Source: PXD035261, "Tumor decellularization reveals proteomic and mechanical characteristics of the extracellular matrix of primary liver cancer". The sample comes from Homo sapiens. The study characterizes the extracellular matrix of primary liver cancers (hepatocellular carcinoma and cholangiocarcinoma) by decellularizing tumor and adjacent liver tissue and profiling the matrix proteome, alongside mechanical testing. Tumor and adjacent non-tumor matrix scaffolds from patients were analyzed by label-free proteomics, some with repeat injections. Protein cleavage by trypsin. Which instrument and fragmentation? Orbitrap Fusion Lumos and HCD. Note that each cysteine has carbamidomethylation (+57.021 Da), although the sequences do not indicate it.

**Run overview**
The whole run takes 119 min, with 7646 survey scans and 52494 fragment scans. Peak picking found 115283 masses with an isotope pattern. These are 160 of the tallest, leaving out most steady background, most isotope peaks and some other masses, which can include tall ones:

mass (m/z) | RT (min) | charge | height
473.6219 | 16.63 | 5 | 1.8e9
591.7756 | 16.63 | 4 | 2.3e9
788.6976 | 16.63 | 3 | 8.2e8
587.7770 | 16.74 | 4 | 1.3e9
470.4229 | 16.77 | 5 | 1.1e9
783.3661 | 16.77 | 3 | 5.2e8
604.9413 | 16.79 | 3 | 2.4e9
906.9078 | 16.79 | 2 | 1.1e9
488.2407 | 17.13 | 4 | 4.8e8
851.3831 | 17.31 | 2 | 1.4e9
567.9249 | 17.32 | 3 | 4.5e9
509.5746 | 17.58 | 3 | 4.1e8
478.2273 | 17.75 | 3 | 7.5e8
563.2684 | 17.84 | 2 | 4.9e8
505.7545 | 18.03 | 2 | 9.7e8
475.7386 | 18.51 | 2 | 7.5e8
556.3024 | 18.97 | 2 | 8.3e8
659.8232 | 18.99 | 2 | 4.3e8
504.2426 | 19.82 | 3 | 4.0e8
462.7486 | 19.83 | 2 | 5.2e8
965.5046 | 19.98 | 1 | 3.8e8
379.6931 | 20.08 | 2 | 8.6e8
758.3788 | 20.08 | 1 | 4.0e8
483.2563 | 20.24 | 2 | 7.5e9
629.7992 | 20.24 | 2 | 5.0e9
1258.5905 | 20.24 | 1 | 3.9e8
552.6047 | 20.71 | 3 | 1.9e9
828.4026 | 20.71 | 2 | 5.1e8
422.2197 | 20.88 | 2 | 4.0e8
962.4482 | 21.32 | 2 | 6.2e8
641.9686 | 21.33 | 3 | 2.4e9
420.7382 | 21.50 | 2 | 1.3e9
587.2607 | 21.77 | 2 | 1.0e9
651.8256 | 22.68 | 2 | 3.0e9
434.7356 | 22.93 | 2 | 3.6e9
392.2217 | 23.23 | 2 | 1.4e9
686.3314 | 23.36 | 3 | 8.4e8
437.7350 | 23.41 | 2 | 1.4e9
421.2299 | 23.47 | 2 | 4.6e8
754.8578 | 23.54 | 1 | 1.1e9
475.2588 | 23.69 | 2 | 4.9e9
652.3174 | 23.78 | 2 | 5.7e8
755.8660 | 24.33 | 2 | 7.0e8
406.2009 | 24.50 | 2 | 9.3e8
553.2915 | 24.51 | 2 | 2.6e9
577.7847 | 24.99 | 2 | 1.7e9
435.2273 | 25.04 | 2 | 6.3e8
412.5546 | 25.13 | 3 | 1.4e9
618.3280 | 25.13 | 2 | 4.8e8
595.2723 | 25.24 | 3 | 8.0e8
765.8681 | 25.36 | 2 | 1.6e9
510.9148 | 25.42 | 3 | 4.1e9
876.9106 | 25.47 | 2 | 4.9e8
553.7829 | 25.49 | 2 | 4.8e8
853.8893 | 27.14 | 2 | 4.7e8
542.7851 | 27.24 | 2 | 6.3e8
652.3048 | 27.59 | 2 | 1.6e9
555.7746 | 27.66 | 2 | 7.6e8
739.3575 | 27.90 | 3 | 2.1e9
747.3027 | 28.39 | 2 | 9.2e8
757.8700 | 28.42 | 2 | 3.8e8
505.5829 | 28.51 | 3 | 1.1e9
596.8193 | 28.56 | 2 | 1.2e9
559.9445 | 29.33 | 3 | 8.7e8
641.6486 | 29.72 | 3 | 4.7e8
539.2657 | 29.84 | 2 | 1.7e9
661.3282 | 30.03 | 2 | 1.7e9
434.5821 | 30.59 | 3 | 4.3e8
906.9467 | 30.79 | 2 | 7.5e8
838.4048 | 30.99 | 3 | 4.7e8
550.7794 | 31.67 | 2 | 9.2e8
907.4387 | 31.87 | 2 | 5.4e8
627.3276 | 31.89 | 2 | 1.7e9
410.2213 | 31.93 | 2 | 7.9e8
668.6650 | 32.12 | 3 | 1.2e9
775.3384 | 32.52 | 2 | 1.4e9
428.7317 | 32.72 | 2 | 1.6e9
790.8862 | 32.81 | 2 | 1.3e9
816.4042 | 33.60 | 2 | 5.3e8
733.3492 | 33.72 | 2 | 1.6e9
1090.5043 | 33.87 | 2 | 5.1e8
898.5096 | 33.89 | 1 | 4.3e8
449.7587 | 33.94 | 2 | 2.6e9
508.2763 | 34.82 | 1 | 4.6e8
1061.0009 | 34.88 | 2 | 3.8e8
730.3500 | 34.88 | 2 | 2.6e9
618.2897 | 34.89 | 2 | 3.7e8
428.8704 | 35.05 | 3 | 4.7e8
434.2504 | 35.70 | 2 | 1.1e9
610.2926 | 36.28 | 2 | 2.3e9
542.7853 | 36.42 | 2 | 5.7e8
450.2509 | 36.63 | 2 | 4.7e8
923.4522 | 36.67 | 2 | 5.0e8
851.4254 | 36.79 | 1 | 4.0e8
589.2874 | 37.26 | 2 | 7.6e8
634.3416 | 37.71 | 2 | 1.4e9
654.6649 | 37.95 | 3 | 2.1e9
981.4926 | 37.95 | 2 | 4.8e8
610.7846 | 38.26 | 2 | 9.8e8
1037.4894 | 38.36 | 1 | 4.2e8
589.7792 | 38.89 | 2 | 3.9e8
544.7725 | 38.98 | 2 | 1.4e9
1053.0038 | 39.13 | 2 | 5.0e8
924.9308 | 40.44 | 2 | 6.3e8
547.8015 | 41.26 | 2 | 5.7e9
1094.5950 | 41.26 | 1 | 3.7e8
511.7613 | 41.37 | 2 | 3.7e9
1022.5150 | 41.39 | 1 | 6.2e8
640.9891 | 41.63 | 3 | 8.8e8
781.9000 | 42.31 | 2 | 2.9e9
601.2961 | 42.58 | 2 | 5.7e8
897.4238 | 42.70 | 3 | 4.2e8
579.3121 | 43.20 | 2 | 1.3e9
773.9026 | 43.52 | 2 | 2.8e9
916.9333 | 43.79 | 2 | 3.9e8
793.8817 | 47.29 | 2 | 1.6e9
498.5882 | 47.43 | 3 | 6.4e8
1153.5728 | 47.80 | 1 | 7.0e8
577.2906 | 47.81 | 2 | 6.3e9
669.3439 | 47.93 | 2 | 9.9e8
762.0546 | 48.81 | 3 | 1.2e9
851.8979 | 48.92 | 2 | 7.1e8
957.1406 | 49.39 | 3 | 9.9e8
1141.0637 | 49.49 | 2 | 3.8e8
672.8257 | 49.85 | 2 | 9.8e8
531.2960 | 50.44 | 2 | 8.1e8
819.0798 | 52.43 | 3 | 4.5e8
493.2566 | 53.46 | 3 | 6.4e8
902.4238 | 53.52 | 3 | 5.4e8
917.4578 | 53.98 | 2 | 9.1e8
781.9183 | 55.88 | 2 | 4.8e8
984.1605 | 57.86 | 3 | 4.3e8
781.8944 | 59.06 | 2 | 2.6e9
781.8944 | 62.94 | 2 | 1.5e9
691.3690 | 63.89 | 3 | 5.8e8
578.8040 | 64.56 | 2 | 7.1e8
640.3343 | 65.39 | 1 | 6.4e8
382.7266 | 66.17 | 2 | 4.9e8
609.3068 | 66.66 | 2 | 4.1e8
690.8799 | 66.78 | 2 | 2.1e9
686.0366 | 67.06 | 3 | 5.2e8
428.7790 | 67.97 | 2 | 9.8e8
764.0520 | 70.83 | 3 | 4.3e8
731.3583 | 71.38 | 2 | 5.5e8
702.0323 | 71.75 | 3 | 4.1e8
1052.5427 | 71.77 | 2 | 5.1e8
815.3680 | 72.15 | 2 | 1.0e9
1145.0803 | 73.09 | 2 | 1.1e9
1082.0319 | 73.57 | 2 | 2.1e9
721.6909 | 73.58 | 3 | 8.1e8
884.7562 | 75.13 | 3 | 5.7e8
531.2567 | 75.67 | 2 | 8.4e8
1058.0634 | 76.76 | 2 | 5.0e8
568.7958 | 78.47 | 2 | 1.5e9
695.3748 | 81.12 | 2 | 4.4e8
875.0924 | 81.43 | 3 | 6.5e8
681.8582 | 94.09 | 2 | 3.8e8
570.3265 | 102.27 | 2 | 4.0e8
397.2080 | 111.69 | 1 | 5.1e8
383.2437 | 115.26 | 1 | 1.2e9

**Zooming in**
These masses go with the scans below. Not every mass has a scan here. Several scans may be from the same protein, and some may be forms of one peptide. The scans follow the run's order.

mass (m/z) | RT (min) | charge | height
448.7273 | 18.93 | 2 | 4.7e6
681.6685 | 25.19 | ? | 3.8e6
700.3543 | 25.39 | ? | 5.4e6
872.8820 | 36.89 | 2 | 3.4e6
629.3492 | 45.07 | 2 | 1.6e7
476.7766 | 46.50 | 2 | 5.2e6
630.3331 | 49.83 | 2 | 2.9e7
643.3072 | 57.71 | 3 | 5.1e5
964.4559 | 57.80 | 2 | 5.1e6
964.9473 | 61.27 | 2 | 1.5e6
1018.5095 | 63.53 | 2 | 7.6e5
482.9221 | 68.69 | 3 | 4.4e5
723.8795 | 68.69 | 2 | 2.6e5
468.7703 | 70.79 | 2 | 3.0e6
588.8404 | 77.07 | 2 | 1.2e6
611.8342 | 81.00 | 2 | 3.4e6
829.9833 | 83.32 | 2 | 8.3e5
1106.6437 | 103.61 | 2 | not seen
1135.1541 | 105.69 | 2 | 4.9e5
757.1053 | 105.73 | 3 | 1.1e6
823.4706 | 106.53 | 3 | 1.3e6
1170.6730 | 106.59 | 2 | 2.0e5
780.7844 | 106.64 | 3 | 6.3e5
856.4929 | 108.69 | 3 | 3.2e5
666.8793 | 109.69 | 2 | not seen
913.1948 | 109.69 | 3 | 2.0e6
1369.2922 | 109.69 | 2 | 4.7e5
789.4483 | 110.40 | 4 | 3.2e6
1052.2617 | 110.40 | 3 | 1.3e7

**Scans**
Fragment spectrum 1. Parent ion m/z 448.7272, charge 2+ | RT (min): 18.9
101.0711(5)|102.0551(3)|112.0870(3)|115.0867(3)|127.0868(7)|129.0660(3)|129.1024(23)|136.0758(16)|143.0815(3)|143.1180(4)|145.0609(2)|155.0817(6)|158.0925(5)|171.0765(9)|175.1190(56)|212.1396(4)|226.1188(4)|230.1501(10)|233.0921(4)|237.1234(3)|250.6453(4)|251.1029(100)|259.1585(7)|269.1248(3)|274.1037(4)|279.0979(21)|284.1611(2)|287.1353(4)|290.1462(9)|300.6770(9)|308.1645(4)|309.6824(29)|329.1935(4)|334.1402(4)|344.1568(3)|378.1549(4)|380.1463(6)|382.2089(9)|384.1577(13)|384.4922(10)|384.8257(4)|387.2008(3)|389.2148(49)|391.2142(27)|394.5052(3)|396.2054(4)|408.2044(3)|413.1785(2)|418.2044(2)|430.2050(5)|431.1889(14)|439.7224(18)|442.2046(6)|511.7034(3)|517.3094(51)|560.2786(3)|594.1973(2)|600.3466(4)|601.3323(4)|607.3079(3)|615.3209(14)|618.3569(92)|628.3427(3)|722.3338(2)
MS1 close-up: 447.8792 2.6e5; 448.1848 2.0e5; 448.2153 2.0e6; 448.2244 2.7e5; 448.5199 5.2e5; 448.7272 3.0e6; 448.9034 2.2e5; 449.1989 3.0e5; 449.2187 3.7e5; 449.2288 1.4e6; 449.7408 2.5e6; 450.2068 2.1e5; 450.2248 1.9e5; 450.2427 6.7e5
Interpretation: DYTKVDR
Conf.: secure
Matched peaks: 112.0870 immonium R-17, 136.0758 immonium Y, 158.0925 y1-17, 175.1190 y1, 212.1396 int. TK-18, 230.1501 int. TK, 250.6453 y4-17^2+, 251.1029 a2, 259.1585 y4^2+, 279.0979 b2, 290.1462 y2, 300.6770 y5-18^2+, 309.6824 y5^2+, 380.1463 b3, 382.2089 y6-18^2+, 389.2148 y3, 391.2142 y6^2+, 439.7224 p-18^2+, 517.3094 y4, 600.3466 y5-18, 601.3323 y5-17, 607.3079 b5, 618.3569 y5, 722.3338 b6

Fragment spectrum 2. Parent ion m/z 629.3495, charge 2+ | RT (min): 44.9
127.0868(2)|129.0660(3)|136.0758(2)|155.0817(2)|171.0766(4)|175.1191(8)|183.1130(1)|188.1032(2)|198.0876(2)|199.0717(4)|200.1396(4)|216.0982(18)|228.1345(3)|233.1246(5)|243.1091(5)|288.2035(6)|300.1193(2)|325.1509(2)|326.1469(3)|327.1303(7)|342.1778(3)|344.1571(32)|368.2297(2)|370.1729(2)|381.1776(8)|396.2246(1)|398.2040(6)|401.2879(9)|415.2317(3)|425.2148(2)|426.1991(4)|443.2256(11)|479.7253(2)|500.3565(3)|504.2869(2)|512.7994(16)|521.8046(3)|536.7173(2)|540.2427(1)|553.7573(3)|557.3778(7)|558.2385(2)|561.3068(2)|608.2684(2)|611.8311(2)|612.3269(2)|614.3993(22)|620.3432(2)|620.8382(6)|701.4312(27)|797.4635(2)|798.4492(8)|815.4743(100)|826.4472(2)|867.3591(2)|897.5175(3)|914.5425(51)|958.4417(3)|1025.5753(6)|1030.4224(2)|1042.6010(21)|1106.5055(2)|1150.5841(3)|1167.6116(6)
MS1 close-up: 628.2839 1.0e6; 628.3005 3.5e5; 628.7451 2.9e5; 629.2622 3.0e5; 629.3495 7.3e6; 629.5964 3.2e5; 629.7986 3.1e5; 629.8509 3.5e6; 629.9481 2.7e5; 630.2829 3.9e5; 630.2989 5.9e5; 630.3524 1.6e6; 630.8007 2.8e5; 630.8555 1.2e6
Interpretation: TNQVNSGGVLLR
Conf.: secure
Matched peaks: 175.1191 y1, 188.1032 a2, 198.0876 b2-18, 199.0717 b2-17, 200.1396 int. QV-28, 216.0982 b2, 228.1345 int. QV, 243.1091 int. NQ, 288.2035 y2, 326.1469 b3-18, 327.1303 b3-17, 342.1778 int. NQV, 344.1571 b3, 401.2879 y3, 415.2317 a4, 425.2148 b4-18, 426.1991 b4-17, 443.2256 b4, 500.3565 y4, 512.7994 y10-18^2+, 521.8046 y10^2+, 540.2427 b5-17, 557.3778 y5, 614.3993 y6, 620.3432 p-18^2+, 620.8382 p-17^2+, 701.4312 y7, 797.4635 y8-18, 798.4492 y8-17, 815.4743 y8, 897.5175 y9-17, 914.5425 y9, 1025.5753 y10-17, 1042.6010 y10

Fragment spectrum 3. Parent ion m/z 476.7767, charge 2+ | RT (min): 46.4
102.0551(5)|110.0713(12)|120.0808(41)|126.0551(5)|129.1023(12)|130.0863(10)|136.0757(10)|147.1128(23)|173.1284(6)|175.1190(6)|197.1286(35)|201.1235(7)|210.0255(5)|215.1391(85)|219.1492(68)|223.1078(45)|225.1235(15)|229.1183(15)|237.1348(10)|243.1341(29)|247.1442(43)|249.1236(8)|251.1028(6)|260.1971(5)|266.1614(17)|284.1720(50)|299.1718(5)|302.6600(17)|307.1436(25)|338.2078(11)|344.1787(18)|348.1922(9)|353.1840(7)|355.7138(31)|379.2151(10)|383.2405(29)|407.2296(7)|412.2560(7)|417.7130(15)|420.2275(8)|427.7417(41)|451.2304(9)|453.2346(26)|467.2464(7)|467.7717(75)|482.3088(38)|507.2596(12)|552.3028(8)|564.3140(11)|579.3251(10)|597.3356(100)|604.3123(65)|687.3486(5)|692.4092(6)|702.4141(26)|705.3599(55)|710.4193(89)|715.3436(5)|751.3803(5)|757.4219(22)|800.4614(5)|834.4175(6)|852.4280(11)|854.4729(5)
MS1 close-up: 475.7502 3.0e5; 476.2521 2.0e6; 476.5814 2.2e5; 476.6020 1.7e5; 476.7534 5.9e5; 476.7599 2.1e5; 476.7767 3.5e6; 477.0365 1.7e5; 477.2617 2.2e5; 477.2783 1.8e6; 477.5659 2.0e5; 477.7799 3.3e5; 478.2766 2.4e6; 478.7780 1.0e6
Interpretation: ELLDVVHK
Conf.: secure
Matched peaks: 102.0551 a1, 110.0713 immonium H, 129.1023 y1-18, 130.0863 y1-17, 147.1128 y1, 201.1235 int. LD-28, 215.1391 a2, 225.1235 b2-18, 229.1183 int. LD, 237.1348 int. VH, 243.1341 b2, 266.1614 y2-18, 284.1720 y2, 299.1718 y5^2+, 338.2078 b3-18, 355.7138 y6^2+, 383.2405 y3, 412.2560 y7^2+, 451.2304 int. DVVH, 453.2346 b4-18, 467.7717 p-18^2+, 482.3088 y4, 552.3028 b5-18, 579.3251 y5-18, 597.3356 y5, 692.4092 y6-18, 710.4193 y6

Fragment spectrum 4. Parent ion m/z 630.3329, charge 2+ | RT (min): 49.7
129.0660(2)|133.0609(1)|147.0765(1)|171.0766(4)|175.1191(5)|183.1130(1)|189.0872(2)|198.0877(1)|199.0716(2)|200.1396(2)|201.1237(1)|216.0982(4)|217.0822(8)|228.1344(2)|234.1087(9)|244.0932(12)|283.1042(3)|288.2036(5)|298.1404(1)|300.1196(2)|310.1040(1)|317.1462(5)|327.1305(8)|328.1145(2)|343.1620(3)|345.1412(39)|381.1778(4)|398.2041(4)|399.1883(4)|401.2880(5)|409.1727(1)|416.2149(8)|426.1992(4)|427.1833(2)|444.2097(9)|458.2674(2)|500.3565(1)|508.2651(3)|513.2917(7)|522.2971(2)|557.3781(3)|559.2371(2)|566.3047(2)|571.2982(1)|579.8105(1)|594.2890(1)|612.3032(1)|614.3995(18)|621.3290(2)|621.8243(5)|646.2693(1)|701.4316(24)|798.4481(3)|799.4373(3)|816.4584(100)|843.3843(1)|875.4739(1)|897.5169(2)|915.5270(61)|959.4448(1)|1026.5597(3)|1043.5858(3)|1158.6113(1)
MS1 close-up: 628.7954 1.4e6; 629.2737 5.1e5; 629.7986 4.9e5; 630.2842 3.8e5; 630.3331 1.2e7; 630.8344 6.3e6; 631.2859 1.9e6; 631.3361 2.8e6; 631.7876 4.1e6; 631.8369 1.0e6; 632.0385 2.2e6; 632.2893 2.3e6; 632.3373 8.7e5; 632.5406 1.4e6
Against scan 2, the neutral mass is about 1.97 Da heavier. The peaks in common include scan 2's y1, y2, y3, y4, y5, y6 and y7.
Interpretation: TN[Deamidated]QVN[Deamidated]SGGVLLR
Conf.: probable
Matched peaks: 175.1191 y1, 189.0872 a2, 199.0716 b2-18, 200.1396 int. QV-28, 216.0982 int. N[Deamidated]Q-28, 217.0822 b2, 228.1344 int. QV, 244.0932 int. N[Deamidated]Q, 288.2036 y2, 317.1462 a3, 327.1305 b3-18, 328.1145 b3-17, 343.1620 int. N[Deamidated]QV, 345.1412 b3, 401.2880 y3, 416.2149 a4, 426.1992 b4-18, 427.1833 b4-17, 444.2097 b4, 458.2674 y9^2+, 500.3565 y4, 513.2917 y10-18^2+, 522.2971 y10^2+, 557.3781 y5, 559.2371 b5, 571.2982 y11-17^2+, 579.8105 y11^2+, 614.3995 y6, 621.3290 p-18^2+, 621.8243 p-17^2+, 646.2693 b6, 701.4316 y7, 798.4481 y8-18, 799.4373 y8-17, 816.4584 y8, 897.5169 y9-18, 915.5270 y9, 1026.5597 y10-17, 1043.5858 y10, 1158.6113 y11

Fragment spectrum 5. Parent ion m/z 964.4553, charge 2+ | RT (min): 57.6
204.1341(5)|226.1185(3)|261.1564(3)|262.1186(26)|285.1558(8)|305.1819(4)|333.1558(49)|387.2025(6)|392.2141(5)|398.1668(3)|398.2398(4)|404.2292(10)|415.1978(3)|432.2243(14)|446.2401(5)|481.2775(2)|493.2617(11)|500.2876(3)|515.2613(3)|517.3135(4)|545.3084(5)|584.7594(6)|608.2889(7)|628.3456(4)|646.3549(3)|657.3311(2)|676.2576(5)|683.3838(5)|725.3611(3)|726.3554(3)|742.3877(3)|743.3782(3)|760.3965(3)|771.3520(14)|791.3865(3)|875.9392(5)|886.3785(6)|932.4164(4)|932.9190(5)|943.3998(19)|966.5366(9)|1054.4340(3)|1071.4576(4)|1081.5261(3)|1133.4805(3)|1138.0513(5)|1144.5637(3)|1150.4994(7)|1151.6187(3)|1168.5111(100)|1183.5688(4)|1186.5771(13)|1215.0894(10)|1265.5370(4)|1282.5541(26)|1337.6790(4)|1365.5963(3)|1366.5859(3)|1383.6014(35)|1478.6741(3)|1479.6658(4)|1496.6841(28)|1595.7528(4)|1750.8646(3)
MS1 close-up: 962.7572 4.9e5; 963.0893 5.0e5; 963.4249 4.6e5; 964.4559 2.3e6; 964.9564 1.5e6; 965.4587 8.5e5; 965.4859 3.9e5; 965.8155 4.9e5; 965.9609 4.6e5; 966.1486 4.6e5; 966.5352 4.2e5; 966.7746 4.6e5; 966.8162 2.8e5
Interpretation: FNAVLTNPQGDYDTSTGK
Conf.: secure
Matched peaks: 204.1341 y2, 226.1185 int. PQ, 262.1186 b2, 285.1558 int. NAV, 305.1819 y3, 333.1558 b3, 392.2141 y4, 398.1668 int. PQGD, 398.2398 int. NAVL, 404.2292 a4, 415.1978 b4-17, 432.2243 b4, 493.2617 y5, 517.3135 a5, 545.3084 b5, 584.7594 y11^2+, 608.2889 y6, 628.3456 b6-18, 646.3549 b6, 676.2576 int. PQGDYD, 742.3877 b7-18, 743.3782 b7-17, 760.3965 b7, 771.3520 y7, 886.3785 y8, 943.3998 y9, 1054.4340 y10-17, 1071.4576 y10, 1150.4994 y11-18, 1168.5111 y11, 1265.5370 y12-17, 1282.5541 y12, 1365.5963 y13-18, 1366.5859 y13-17, 1383.6014 y13, 1478.6741 y14-18, 1479.6658 y14-17, 1496.6841 y14, 1595.7528 y15

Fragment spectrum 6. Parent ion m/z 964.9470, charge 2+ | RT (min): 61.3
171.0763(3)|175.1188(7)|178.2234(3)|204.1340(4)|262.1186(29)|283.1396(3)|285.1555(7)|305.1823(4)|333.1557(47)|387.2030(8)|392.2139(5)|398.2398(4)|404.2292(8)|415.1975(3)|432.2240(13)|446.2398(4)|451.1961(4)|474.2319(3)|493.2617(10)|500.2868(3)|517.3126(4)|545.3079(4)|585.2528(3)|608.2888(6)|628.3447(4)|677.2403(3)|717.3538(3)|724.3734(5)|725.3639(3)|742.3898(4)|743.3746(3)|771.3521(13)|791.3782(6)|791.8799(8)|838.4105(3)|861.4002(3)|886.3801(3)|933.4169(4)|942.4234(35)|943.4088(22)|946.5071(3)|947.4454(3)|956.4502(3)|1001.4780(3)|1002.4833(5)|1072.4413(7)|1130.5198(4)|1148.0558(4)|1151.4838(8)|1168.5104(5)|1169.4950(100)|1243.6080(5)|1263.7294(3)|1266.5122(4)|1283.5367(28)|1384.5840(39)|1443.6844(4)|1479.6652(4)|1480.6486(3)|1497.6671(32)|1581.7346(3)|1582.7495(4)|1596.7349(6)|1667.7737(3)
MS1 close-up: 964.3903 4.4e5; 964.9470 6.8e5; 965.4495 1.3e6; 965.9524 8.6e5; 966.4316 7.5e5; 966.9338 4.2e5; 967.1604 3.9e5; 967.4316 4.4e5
Against scan 5, the neutral mass is about 0.98 Da heavier. The peaks in common include scan 5's y2, y3, y4, y5, y6, y7, y8 and y9. Shifted by that mass, divided by the ion's charge: scan 5's y10 to 1072.4413, y11 to 1169.4950, y11^2+ to 585.2528, y12 to 1283.5367, y13 to 1384.5840.
Interpretation: FNAVLTNPQ[Deamidated]GDYDTSTGK
Conf.: secure
Matched peaks: 204.1340 y2, 262.1186 b2, 285.1555 int. NAV, 305.1823 y3, 333.1557 b3, 392.2139 y4, 398.2398 int. NAVL, 404.2292 a4, 415.1975 b4-17, 432.2240 b4, 493.2617 y5, 517.3126 a5, 545.3079 b5, 585.2528 y11^2+, 608.2888 y6, 628.3447 b6-18, 677.2403 int. PQ[Deamidated]GDYD, 742.3898 b7-18, 743.3746 b7-17, 771.3521 y7, 886.3801 y8, 943.4088 y9, 1072.4413 y10, 1151.4838 y11-18, 1169.4950 y11, 1266.5122 y12-17, 1283.5367 y12, 1384.5840 y13, 1479.6652 y14-18, 1480.6486 y14-17, 1497.6671 y14, 1596.7349 y15, 1667.7737 y16

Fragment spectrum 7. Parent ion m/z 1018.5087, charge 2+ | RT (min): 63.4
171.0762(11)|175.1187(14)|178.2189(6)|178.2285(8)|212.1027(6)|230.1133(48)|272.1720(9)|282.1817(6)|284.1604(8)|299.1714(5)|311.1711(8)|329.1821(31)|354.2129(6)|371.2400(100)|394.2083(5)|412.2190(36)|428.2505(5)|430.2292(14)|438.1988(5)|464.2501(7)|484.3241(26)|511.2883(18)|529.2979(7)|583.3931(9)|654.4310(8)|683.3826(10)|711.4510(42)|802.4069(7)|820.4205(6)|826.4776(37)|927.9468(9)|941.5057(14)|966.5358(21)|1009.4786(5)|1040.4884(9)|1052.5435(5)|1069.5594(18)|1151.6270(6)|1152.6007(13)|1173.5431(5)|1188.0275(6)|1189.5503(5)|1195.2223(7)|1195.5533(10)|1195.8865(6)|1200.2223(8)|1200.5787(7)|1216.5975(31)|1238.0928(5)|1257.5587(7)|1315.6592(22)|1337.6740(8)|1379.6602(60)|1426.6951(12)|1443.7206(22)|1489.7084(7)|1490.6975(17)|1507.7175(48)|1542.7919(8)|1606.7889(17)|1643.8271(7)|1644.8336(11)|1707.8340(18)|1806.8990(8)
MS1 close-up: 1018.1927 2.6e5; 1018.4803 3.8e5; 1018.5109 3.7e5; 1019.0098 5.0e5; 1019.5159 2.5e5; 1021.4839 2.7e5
Interpretation: TQVTVQYM[Oxidation]QDN[Deamidated]GAVIPVR
Conf.: secure
Matched peaks: 175.1187 y1, 212.1027 b2-18, 230.1133 b2, 311.1711 b3-18, 329.1821 b3, 354.2129 y3-17, 371.2400 y3, 412.2190 b4-18, 428.2505 int. QVTV, 430.2292 b4, 484.3241 y4, 511.2883 b5-18, 529.2979 b5, 583.3931 y5, 654.4310 y6, 711.4510 y7, 802.4069 b7-18, 820.4205 b7, 826.4776 y8, 941.5057 y9, 1052.5435 y10-17, 1069.5594 y10, 1152.6007 y11-64, 1216.5975 y11, 1315.6592 y12-64, 1379.6602 y12, 1443.7206 y13-64, 1489.7084 y13-18, 1490.6975 y13-17, 1507.7175 y13, 1542.7919 y14-64, 1606.7889 y14, 1643.8271 y15-64, 1644.8336 y15-64 isotope, 1707.8340 y15, 1806.8990 y16

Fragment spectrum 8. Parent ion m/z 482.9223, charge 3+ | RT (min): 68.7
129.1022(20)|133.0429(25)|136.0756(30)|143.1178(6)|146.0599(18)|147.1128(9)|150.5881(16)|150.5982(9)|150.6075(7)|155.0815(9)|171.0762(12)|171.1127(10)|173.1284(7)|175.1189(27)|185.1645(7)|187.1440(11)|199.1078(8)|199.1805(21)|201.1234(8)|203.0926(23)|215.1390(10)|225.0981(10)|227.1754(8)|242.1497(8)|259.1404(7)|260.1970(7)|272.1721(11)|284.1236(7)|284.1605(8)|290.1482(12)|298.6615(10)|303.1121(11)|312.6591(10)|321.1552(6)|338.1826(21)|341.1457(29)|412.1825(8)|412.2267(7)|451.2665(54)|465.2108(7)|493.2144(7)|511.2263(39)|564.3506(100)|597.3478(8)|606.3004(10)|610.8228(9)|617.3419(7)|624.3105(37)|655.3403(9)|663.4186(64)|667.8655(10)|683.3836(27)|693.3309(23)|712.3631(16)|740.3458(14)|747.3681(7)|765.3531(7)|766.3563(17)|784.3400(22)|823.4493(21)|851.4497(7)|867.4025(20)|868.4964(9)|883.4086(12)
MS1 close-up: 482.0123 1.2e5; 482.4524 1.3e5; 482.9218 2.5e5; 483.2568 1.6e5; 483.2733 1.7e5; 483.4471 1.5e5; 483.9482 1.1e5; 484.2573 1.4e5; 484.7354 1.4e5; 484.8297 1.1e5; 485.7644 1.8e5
Interpretation: SHTANLCVLLYR
Conf.: secure
Matched peaks: 133.0429 immonium C(cam), 136.0756 immonium Y, 175.1189 y1, 199.1805 int. LL-28, 225.0981 b2, 227.1754 int. LL, 312.6591 b6^2+, 321.1552 y2-17, 338.1826 y2, 412.2267 y6^2+, 451.2665 y3, 493.2144 b5-18, 511.2263 b5, 564.3506 y4, 606.3004 b6-18, 624.3105 b6, 663.4186 y5, 784.3400 b7, 823.4493 y6, 883.4086 b8

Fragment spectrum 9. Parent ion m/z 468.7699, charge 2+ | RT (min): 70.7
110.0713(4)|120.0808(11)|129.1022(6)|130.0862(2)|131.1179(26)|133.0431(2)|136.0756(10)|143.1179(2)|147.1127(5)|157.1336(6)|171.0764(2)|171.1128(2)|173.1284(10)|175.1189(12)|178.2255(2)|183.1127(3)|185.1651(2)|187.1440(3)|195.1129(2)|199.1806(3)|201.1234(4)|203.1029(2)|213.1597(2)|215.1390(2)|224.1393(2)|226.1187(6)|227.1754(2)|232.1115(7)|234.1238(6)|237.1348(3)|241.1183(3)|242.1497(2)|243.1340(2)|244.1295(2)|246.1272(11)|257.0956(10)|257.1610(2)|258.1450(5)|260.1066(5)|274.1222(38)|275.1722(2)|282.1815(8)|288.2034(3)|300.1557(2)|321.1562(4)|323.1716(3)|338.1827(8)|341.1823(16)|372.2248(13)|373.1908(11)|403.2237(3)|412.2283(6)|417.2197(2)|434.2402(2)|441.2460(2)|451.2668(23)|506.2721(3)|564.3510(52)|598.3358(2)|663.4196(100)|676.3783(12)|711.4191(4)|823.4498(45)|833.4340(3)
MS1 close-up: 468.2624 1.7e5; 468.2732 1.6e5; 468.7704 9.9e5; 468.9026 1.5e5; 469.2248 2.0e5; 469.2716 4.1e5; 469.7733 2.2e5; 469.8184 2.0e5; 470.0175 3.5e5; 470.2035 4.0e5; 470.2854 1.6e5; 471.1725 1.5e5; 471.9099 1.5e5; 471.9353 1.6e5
Against scan 8, the neutral mass is about 510.22 Da lighter. Shared peaks include that scan's y1, y2, y3, y4, y5, y6 and y6^2+. Moved by the same mass: scan 8's b7 to 274.1222 (b2 here), b8 to 373.1908 (b3 here).
Interpretation: LCVLLYR
Conf.: secure
Matched peaks: 133.0431 immonium C(cam), 136.0756 immonium Y, 175.1189 y1, 185.1651 int. VL-28, 199.1806 int. LL-28, 213.1597 int. VL, 227.1754 int. LL, 232.1115 int. CV-28, 246.1272 a2, 260.1066 int. CV, 274.1222 b2, 321.1562 y2-17, 338.1827 y2, 373.1908 b3, 412.2283 y6^2+, 434.2402 y3-17, 451.2668 y3, 564.3510 y4, 663.4196 y5, 823.4498 y6

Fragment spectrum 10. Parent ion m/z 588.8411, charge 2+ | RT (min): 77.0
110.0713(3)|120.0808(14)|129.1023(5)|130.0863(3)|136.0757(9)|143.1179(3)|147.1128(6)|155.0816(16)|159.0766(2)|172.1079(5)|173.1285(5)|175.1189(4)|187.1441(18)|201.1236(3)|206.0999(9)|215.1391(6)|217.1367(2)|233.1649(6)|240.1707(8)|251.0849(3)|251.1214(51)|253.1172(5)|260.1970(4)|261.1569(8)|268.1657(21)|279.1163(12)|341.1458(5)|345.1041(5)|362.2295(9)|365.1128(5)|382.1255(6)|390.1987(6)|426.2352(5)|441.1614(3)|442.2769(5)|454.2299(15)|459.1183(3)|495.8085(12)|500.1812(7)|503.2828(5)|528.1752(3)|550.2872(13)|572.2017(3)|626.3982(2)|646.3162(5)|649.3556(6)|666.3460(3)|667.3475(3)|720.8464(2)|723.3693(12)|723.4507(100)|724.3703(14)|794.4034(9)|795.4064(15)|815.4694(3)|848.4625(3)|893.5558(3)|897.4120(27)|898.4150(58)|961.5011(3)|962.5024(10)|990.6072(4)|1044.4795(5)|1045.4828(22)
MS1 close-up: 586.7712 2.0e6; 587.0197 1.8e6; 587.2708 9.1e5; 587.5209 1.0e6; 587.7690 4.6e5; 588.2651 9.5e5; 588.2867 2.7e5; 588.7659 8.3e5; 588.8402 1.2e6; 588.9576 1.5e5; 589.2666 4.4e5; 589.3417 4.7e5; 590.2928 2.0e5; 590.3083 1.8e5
Interpretation: GEPGIPAIPGIR
Conf.: secure
Matched peaks: 159.0766 a2, 175.1189 y1, 268.1657 int. PGI, 341.1458 b4, 362.2295 y7^2+, 426.2352 a5, 442.2769 y4, 454.2299 b5, 495.8085 y10^2+, 626.3982 y6, 723.4507 y7, 893.5558 y9, 990.6072 y10

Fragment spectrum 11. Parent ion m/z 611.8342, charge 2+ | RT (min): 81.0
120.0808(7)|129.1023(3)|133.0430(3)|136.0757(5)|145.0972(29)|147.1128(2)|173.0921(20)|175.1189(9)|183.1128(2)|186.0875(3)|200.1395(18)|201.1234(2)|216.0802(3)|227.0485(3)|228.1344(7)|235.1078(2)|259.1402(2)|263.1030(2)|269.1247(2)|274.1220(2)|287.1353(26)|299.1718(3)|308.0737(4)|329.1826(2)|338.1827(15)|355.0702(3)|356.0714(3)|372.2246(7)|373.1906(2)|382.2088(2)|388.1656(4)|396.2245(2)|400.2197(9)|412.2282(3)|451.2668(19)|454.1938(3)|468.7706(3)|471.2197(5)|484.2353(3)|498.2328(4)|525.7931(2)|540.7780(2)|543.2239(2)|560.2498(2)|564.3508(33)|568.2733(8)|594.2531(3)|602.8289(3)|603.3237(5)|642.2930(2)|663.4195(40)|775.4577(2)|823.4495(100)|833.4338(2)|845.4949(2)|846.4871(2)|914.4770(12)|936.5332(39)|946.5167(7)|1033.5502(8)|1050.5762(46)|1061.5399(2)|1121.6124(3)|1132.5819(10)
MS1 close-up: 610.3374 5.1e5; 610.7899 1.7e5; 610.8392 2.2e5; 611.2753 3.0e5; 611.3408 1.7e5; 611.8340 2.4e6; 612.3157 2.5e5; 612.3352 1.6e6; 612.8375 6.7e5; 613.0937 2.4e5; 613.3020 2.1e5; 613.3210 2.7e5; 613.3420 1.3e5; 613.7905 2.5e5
Compared with scan 8, this peptide measures about 224.09 Da lighter. The peaks in common include that scan's y1, y2, y3, y4, y5, y6 and y6^2+. Moved by the same mass: that scan's b5 to 287.1353 (b3 here), b6 to 400.2197 (b4 here), b7 to 560.2498 (b5 here).
Interpretation: TANLCVLLYR
Conf.: secure
Matched peaks: 133.0430 immonium C(cam), 136.0757 immonium Y, 145.0972 a2, 173.0921 b2, 175.1189 y1, 186.0875 int. AN, 200.1395 int. NL-28, 228.1344 int. NL, 259.1402 a3, 269.1247 b3-18, 274.1220 int. LC, 287.1353 b3, 299.1718 int. ANL, 338.1827 y2, 372.2246 a4, 373.1906 int. LCV, 382.2088 b4-18, 388.1656 int. NLC, 400.2197 b4, 412.2282 y6^2+, 451.2668 y3, 468.7706 y7^2+, 525.7931 y8^2+, 543.2239 b5-17, 560.2498 b5, 564.3508 y4, 602.8289 p-18^2+, 603.3237 p-17^2+, 642.2930 b6-17, 663.4195 y5, 823.4495 y6, 936.5332 y7, 1033.5502 y8-17, 1050.5762 y8, 1121.6124 y9

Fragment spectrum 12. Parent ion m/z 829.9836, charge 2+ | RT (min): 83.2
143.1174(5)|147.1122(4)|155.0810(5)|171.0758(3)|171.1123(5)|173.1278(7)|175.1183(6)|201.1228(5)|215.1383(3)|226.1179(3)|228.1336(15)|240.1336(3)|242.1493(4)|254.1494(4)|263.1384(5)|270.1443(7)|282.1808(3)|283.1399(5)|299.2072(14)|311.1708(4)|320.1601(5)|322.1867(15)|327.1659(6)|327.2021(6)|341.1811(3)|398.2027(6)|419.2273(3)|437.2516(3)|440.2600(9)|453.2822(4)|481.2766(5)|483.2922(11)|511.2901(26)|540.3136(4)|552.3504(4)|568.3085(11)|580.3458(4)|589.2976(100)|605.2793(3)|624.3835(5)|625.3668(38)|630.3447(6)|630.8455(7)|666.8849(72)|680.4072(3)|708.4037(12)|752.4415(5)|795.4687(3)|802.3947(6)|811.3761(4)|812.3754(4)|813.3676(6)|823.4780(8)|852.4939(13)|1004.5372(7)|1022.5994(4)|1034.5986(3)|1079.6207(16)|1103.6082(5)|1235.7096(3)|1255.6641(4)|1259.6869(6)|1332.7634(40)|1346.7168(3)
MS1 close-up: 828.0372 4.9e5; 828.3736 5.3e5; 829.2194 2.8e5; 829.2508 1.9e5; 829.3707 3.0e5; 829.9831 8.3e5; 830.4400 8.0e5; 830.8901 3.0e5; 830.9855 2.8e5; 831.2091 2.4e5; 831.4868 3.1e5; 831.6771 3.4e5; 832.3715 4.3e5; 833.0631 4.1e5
Interpretation: GLGVPGVGGLGGIPPAAAAK
Conf.: secure
Matched peaks: 143.1174 a2, 147.1122 y1, 155.0810 int. PG, 171.1123 b2, 201.1228 y2-17, 228.1336 b3, 240.1336 int. PAA, 254.1494 int. GVP, 299.2072 a4, 311.1708 int. GVPG, 327.2021 b4, 453.2822 a6, 481.2766 b6, 483.2922 y11^2+, 511.2901 y6-17, 540.3136 y13^2+, 552.3504 a7, 580.3458 b7, 625.3668 y7, 666.8849 y16^2+, 795.4687 y9, 852.4939 y10, 1022.5994 y12, 1034.5986 b13, 1079.6207 y13, 1235.7096 y15, 1332.7634 y16

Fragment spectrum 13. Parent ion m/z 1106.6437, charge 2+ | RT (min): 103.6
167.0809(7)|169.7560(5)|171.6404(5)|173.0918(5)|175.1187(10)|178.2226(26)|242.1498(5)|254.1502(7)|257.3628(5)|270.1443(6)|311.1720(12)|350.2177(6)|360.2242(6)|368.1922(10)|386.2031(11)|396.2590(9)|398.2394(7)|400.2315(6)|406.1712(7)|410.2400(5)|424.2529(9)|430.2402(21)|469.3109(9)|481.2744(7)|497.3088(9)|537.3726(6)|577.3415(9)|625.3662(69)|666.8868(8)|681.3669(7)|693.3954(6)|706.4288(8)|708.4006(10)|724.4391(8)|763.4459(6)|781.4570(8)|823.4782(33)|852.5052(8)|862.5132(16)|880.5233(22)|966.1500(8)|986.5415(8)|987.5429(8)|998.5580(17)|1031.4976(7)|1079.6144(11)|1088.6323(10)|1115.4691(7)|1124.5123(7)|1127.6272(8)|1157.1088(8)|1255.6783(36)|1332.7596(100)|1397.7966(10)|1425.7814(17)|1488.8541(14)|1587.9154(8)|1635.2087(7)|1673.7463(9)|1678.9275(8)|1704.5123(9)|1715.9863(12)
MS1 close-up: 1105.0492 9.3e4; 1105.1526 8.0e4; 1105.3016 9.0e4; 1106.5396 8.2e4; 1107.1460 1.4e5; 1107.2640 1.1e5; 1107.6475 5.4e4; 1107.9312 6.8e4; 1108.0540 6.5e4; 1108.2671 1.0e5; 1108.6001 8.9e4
Against scan 12, the neutral mass is about 553.32 Da heavier. Shared peaks include that scan's y7, y10, y13, y16 and y16^2+. Moved by the same mass: scan 12's b2 to 724.4391 (b9 here), b3 to 781.4570 (b10 here), b4 to 880.5233 (b11 here), b13 to 1587.9154 (b20 here).
Interpretation: LGGLGVGGLGVPGVGGLGGIPPAAAAK
Conf.: probable
Matched peaks: 254.1502 int. GVP, 311.1720 int. GVPG, 360.2242 y4, 368.1922 int. PGVGG, 398.2394 b5, 469.3109 a6, 481.2744 int. PGVGGL, 497.3088 b6, 625.3662 y7, 666.8868 y16^2+, 706.4288 b9-18, 724.4391 b9, 763.4459 b10-18, 781.4570 b10, 852.5052 y10, 862.5132 b11-18, 880.5233 b11, 1079.6144 y13, 1332.7596 y16, 1488.8541 y18, 1587.9154 b20, 1715.9863 y21

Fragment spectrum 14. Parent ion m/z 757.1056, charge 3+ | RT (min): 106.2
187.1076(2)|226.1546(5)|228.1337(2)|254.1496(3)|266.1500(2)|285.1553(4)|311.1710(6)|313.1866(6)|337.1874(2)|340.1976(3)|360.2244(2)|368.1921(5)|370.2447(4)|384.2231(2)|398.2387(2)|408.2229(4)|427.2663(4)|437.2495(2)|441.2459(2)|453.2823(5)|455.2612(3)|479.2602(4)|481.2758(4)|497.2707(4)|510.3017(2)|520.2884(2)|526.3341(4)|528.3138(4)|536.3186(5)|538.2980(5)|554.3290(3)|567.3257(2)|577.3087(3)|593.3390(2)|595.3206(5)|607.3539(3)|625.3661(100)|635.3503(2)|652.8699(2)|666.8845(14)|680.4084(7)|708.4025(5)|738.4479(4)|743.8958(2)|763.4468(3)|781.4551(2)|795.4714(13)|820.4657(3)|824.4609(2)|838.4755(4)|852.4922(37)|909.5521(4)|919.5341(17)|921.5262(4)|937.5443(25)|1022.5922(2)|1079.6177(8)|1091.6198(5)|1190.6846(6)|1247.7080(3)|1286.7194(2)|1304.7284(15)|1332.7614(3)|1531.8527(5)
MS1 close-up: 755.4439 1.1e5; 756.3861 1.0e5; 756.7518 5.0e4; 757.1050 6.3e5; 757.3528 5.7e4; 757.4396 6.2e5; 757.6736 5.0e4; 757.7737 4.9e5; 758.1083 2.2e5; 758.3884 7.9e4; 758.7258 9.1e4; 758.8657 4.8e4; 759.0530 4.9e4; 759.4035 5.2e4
Against scan 13, this peptide measures about 57.02 Da heavier. Recurring here: that scan's y4, y7, y10, y13, y16 and y16^2+. Moved by the same mass: scan 13's b5 to 455.2612 (b6 here), b6 to 554.3290 (b7 here), b9 to 781.4551 (b10 here), b10 to 838.4755 (b11 here), b11 to 937.5443 (b12 here).
Interpretation: GLGGLGVGGLGVPGVGGLGGIPPAAAAK
Conf.: secure
Matched peaks: 228.1337 b3, 254.1496 int. GVP, 266.1500 int. PPA, 285.1553 b4, 311.1710 int. GVPG, 313.1866 y7^2+, 337.1874 int. PPAA, 360.2244 y4, 368.1921 int. PGVGG, 370.2447 a5, 398.2387 b5, 408.2229 int. PPAAA, 427.2663 a6, 437.2495 b6-18, 455.2612 b6, 479.2602 int. PPAAAA, 481.2758 int. PGVGGL, 526.3341 a7, 528.3138 y6, 536.3186 b7-18, 554.3290 b7, 593.3390 b8-18, 625.3661 y7, 666.8845 y16^2+, 738.4479 y8, 763.4468 b10-18, 781.4551 b10, 795.4714 y9, 820.4657 b11-18, 838.4755 b11, 852.4922 y10, 909.5521 a12, 919.5341 b12-18, 937.5443 b12, 1022.5922 y12, 1079.6177 y13, 1091.6198 b14, 1190.6846 b15, 1247.7080 b16, 1286.7194 b17-18, 1304.7284 b17, 1332.7614 y16, 1531.8527 b20

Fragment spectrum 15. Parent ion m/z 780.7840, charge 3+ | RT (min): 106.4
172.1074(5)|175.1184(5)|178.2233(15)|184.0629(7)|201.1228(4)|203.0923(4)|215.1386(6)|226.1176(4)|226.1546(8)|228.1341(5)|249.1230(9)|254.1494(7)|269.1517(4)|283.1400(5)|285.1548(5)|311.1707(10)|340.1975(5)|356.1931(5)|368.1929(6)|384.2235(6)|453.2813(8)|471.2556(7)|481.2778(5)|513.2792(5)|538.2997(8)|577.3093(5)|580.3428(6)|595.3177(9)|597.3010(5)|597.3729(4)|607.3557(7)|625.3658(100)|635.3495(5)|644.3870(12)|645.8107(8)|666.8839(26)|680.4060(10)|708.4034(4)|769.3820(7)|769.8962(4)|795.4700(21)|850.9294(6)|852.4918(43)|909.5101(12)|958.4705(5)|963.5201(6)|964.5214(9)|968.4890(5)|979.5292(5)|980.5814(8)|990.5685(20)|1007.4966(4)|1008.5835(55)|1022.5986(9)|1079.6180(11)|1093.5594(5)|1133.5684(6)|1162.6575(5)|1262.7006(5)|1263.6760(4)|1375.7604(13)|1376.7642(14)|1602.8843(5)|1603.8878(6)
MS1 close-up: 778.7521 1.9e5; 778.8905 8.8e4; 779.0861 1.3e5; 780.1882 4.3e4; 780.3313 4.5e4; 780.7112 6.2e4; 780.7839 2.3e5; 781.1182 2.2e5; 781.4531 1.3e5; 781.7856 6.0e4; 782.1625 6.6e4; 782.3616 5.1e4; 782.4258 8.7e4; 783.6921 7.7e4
Relative to scan 14, the neutral mass is about 71.04 Da heavier. The peaks in common include that scan's y9, y12, y13 and y16^2+. Shifted by that mass: that scan's b4 to 356.1931 (b5 here), b7 to 625.3658 (b8 here), b10 to 852.4918 (b11 here), b11 to 909.5101 (b12 here), b12 to 1008.5835 (b13 here).
Interpretation: AGLGGLGVGGLGVPGVGGLGGIPPAAAAK
Conf.: probable
Matched peaks: 201.1228 y2-17, 228.1341 int. GLG, 254.1494 int. GVP, 285.1548 int. GLGG, 311.1707 int. GVPG, 356.1931 b5, 368.1929 int. PGVGG, 481.2778 int. PGVGGL, 597.3729 a8, 607.3557 b8-18, 625.3658 b8, 666.8839 y16^2+, 795.4700 y9, 852.4918 b11, 909.5101 b12, 980.5814 a13, 990.5685 b13-18, 1008.5835 b13, 1022.5986 y12, 1079.6180 y13, 1162.6575 b15, 1375.7604 b18, 1376.7642 b18 isotope, 1602.8843 b21, 1603.8878 b21 isotope

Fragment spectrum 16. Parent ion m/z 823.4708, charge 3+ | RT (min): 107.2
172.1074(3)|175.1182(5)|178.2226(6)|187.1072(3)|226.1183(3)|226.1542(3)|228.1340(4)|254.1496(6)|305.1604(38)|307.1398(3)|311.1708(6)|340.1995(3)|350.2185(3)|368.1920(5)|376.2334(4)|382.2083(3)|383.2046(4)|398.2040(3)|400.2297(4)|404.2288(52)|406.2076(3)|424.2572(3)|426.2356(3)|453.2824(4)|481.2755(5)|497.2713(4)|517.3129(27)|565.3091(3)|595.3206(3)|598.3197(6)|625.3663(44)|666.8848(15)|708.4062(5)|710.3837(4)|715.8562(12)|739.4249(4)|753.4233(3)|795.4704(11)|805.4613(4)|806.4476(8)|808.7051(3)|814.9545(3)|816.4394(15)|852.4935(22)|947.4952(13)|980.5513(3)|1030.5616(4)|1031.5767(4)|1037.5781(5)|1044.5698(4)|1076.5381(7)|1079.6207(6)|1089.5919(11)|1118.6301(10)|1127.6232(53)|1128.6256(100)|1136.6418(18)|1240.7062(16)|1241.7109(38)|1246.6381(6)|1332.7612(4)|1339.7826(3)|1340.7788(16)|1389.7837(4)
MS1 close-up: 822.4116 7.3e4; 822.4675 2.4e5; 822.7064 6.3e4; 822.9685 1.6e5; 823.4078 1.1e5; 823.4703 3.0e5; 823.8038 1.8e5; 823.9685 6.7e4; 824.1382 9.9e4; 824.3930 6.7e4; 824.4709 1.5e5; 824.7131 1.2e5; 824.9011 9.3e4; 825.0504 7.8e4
Compared with scan 15, this peptide measures about 128.06 Da heavier. Recurring here: scan 15's y9, y13 and y16^2+. Moved by the same mass: that scan's b8 to 753.4233 (b10 here), b11 to 980.5513 (b13 here), b12 to 1037.5781 (b14 here), b13 to 1136.6418 (b15 here).
Interpretation: GAAGLGGLGVGGLGVPGVGGLGGIPPAAAAK
Conf.: probable
Matched peaks: 172.1074 a3, 228.1340 int. GLG, 254.1496 int. GVP, 311.1708 int. GVPG, 368.1920 int. PGVGG, 382.2083 int. PAAAA, 481.2755 int. PGVGGL, 625.3663 y7, 666.8848 y16^2+, 753.4233 b10, 795.4704 y9, 852.4935 y10, 980.5513 b13, 1037.5781 b14, 1079.6207 y13, 1118.6301 b15-18, 1136.6418 b15, 1332.7612 y16, 1389.7837 b18

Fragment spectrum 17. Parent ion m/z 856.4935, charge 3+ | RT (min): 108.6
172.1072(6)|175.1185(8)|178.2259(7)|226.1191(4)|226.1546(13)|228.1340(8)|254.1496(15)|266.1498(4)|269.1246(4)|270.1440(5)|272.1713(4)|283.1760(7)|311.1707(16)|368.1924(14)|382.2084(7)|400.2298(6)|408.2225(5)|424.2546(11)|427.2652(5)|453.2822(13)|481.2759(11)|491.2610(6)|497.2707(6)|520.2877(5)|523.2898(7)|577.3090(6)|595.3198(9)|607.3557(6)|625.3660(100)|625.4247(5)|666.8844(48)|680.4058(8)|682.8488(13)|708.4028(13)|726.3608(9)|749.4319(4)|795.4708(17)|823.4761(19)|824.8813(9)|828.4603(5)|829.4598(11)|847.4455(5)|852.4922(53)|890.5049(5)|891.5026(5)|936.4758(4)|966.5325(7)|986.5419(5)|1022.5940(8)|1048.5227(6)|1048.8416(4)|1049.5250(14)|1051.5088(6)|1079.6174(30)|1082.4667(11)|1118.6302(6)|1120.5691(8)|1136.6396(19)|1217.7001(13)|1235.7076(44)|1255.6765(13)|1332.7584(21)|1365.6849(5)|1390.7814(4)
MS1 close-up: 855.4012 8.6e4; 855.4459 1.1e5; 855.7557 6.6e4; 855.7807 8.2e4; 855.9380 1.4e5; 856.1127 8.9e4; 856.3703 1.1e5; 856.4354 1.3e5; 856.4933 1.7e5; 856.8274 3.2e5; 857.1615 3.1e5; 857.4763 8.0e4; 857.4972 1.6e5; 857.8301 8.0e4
Compared with scan 16, the neutral mass is about 99.07 Da heavier. Recurring here: that scan's y7, y9 and y16^2+. Moved by the same mass: that scan's b10 to 852.4922 (b11 here), b13 to 1079.6174 (b14 here), b14 to 1136.6396 (b15 here), b15 to 1235.7076 (b16 here).
Interpretation: VGAAGLGGLGVGGLGVPGVGGLGGIPPAAAAK
Conf.: probable
Matched peaks: 228.1340 b3, 254.1496 int. GVP, 266.1498 int. PPA, 311.1707 int. GVPG, 368.1924 int. PGVGG, 382.2084 int. PAAAA, 408.2225 int. PPAAA, 481.2759 int. PGVGGL, 625.3660 y7, 666.8844 y16^2+, 795.4708 y9, 852.4922 b11, 891.5026 b12-18, 966.5325 b13, 1022.5940 y12, 1079.6174 b14, 1118.6302 b15-18, 1136.6396 b15, 1217.7001 b16-18, 1235.7076 b16, 1332.7584 b17

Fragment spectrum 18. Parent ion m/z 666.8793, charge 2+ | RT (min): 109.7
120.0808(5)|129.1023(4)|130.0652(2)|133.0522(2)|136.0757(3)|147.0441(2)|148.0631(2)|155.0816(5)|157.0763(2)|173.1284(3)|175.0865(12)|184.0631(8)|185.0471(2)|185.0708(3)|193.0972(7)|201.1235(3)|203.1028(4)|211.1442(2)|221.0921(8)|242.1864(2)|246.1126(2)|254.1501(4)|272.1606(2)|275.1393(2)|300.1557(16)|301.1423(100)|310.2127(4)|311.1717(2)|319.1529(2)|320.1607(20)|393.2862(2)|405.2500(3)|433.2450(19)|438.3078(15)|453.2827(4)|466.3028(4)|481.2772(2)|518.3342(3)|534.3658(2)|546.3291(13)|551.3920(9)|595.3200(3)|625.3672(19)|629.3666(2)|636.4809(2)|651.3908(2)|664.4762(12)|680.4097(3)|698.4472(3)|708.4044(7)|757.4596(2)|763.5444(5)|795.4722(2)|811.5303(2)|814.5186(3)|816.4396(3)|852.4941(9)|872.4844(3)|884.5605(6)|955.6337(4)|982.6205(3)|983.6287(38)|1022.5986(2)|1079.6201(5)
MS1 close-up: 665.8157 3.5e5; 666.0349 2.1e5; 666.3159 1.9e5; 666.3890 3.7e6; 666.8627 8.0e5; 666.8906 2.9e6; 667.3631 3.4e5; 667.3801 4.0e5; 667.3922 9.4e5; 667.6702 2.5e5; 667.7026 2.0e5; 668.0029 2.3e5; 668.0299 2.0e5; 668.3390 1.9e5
Relative to scan 12, the neutral mass is about 326.21 Da lighter. Recurring here: scan 12's y7, y9, y10, y12 and y13. Moved by the same mass: scan 12's b13 to 708.4044 (b9 here).
Interpretation: PGVGGLGGIPPAAAAK
Conf.: favoured
Matched peaks: 129.1023 y1-18, 155.0816 b2, 201.1235 y2-17, 254.1501 b3, 272.1606 y3-17, 311.1717 b4, 453.2827 a6, 481.2772 b6, 595.3200 b8, 625.3672 y7, 680.4097 a9, 708.4044 b9, 795.4722 y9, 852.4941 y10, 1022.5986 y12, 1079.6201 y13

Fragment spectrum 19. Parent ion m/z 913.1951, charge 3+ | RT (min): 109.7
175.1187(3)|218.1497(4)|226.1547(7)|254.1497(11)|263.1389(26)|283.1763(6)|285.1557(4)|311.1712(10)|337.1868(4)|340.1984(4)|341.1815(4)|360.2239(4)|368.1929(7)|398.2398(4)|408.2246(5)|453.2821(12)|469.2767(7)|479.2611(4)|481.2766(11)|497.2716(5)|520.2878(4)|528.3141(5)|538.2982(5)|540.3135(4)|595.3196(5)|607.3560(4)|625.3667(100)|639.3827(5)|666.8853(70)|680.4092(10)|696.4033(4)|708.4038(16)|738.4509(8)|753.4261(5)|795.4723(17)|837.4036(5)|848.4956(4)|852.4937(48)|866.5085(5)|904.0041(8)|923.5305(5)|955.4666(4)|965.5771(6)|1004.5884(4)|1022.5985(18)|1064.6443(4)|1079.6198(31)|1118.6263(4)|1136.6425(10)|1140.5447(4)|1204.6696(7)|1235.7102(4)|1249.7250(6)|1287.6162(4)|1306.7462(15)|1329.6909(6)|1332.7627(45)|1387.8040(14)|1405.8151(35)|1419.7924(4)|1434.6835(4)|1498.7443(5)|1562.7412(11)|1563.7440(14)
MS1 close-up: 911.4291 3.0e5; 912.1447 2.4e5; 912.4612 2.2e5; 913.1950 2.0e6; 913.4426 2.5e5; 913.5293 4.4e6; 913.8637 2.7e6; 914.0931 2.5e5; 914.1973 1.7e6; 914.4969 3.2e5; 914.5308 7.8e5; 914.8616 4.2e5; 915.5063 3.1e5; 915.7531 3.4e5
Relative to scan 17, the neutral mass is about 170.10 Da heavier. Shared peaks include scan 17's y7, y9 and y16^2+. Shifted by that mass: that scan's b3 to 398.2398 (b5 here), b11 to 1022.5985 (b13 here), b13 to 1136.6425 (b15 here), b14 to 1249.7250 (b16 here), b15 to 1306.7462 (b17 here).
Interpretation: GLVGAAGLGGLGVGGLGVPGVGGLGGIPPAAAAK
Conf.: secure
Matched peaks: 218.1497 y2, 254.1497 int. GVP, 285.1557 int. GLGG, 311.1712 int. GVPG, 337.1868 int. PPAA, 360.2239 y4, 368.1929 int. PGVGG, 398.2398 b5, 408.2246 int. PPAAA, 469.2767 b6, 479.2611 int. PPAAAA, 481.2766 int. PGVGGL, 528.3141 y6, 540.3135 y13^2+, 625.3667 y7, 639.3827 b8, 666.8853 y16^2+, 696.4033 b9, 738.4509 y8, 753.4261 b10, 795.4723 y9, 848.4956 b11-18, 852.4937 y10, 866.5085 b11, 923.5305 b12, 965.5771 y11, 1004.5884 b13-18, 1022.5985 b13, 1079.6198 b14, 1118.6263 b15-18, 1136.6425 b15, 1235.7102 y15, 1249.7250 b16, 1306.7462 b17, 1332.7627 y16, 1387.8040 b18-18, 1405.8151 b18

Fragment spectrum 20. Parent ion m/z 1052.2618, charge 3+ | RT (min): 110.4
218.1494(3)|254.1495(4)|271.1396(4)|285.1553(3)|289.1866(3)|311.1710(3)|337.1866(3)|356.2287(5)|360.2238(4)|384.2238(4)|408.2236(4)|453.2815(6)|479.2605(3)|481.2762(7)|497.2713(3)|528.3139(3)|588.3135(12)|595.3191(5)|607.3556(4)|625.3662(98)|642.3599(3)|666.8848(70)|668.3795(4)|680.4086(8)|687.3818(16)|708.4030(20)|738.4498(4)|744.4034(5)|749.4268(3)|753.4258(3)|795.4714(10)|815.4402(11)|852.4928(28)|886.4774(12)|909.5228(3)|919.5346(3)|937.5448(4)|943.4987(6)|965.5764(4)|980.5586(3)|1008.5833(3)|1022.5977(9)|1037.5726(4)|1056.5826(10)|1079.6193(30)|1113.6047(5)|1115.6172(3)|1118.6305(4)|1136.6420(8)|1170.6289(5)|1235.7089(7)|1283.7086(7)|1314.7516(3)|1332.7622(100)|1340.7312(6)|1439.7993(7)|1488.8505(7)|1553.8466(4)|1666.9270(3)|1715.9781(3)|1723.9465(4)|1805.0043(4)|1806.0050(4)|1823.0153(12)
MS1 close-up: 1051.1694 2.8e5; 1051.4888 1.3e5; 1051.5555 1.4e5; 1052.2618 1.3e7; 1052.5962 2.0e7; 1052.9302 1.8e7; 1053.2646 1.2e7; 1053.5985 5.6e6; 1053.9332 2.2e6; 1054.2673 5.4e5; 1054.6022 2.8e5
Compared with scan 19, the neutral mass is about 417.20 Da heavier. Recurring here: that scan's y7, y8, y9, y10, y11, y15, y16 and y16^2+. Moved by the same mass: that scan's b5 to 815.4402 (b9 here), b6 to 886.4774 (b10 here), b8 to 1056.5826 (b12 here), b9 to 1113.6047 (b13 here), b10 to 1170.6289 (b14 here).
Interpretation: AAQFGLVGAAGLGGLGVGGLGVPGVGGLGGIPPAAAAK
Conf.: secure
Matched peaks: 218.1494 y2, 254.1495 int. GVP, 271.1396 b3, 285.1553 int. GLGG, 289.1866 y3, 311.1710 int. GVPG, 337.1866 int. PPAA, 360.2238 y4, 408.2236 int. PPAAA, 479.2605 int. PPAAAA, 481.2762 int. PGVGGL, 528.3139 y6, 588.3135 b6, 625.3662 y7, 666.8848 y16^2+, 687.3818 b7, 738.4498 y8, 744.4034 b8, 795.4714 y9, 815.4402 b9, 852.4928 y10, 886.4774 b10, 943.4987 b11, 965.5764 y11, 1022.5977 y12, 1056.5826 b12, 1079.6193 y13, 1113.6047 b13, 1170.6289 b14, 1235.7089 y15, 1283.7086 b15, 1332.7622 y16, 1340.7312 b16, 1439.7993 b17, 1488.8505 y18, 1553.8466 b19, 1666.9270 b20, 1715.9781 y21, 1723.9465 b21, 1805.0043 b22-18, 1806.0050 b22-18 isotope, 1823.0153 b22

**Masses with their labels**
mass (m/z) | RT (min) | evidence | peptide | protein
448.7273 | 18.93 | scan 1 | DYTKVDR | MAT1A (or a close relative)
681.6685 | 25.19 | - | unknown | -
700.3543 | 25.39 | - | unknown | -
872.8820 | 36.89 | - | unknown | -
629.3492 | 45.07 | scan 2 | TNQVNSGGVLLR | C1QC
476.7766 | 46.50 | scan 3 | ELLDVVHK | MAT1A
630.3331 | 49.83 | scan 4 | TN[Deamidated]QVN[Deamidated]SGGVLLR | C1QC
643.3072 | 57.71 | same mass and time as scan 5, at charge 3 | FNAVLTNPQGDYDTSTGK | C1QC
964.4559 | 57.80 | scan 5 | FNAVLTNPQGDYDTSTGK | C1QC
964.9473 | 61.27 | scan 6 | FNAVLTNPQ[Deamidated]GDYDTSTGK | C1QC
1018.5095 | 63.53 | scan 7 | TQVTVQYM[Oxidation]QDN[Deamidated]GAVIPVR | MAT1A
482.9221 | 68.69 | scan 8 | SHTANLCVLLYR | C1QC
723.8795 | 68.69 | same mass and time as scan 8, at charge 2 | SHTANLCVLLYR | C1QC
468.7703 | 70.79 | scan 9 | LCVLLYR | C1QC
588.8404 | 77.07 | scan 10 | GEPGIPAIPGIR | C1QC
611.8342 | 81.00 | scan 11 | TANLCVLLYR | C1QC
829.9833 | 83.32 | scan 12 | GLGVPGVGGLGGIPPAAAAK | ELN
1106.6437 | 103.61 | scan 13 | LGGLGVGGLGVPGVGGLGGIPPAAAAK | ELN
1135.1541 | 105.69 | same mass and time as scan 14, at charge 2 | GLGGLGVGGLGVPGVGGLGGIPPAAAAK | ELN
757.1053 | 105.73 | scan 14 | GLGGLGVGGLGVPGVGGLGGIPPAAAAK | ELN
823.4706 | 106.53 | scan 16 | GAAGLGGLGVGGLGVPGVGGLGGIPPAAAAK | ELN
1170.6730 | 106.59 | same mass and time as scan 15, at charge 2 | AGLGGLGVGGLGVPGVGGLGGIPPAAAAK | ELN
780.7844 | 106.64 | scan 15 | AGLGGLGVGGLGVPGVGGLGGIPPAAAAK | ELN
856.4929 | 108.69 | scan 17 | VGAAGLGGLGVGGLGVPGVGGLGGIPPAAAAK | ELN
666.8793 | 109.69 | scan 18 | PGVGGLGGIPPAAAAK (uncertain) | ELN, if the peptide is right
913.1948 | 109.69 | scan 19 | GLVGAAGLGGLGVGGLGVPGVGGLGGIPPAAAAK | ELN
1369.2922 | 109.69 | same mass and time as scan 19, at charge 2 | GLVGAAGLGGLGVGGLGVPGVGGLGGIPPAAAAK | ELN
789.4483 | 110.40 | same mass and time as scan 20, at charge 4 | AAQFGLVGAAGLGGLGVGGLGVPGVGGLGGIPPAAAAK | ELN
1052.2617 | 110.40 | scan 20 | AAQFGLVGAAGLGGLGVGGLGVPGVGGLGGIPPAAAAK | ELN

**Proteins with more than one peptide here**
- Scans 1, 3 and 7: 3 peptides of S-adenosylmethionine synthase isoform type-1 (MAT1A, Q00266). These scans cover residues 182-199, 286-292 and 344-351 of its 395 residues. 1 of the peptides could also come from a close relative.
- Scans 2, 4, 5, 6, 8, 9, 10 and 11: 6 peptides of Complement C1q subcomponent subunit C (C1QC, P02747). These scans cover residues 58-69, 140-157, 173-184 and 199-210 of its 245 residues.
- Scans 12, 13, 14, 15, 16, 17, 19 and 20: 8 peptides of Elastin (ELN, P15502). These scans cover residues 698-735 of its 786 residues. Scan 18 may belong here too.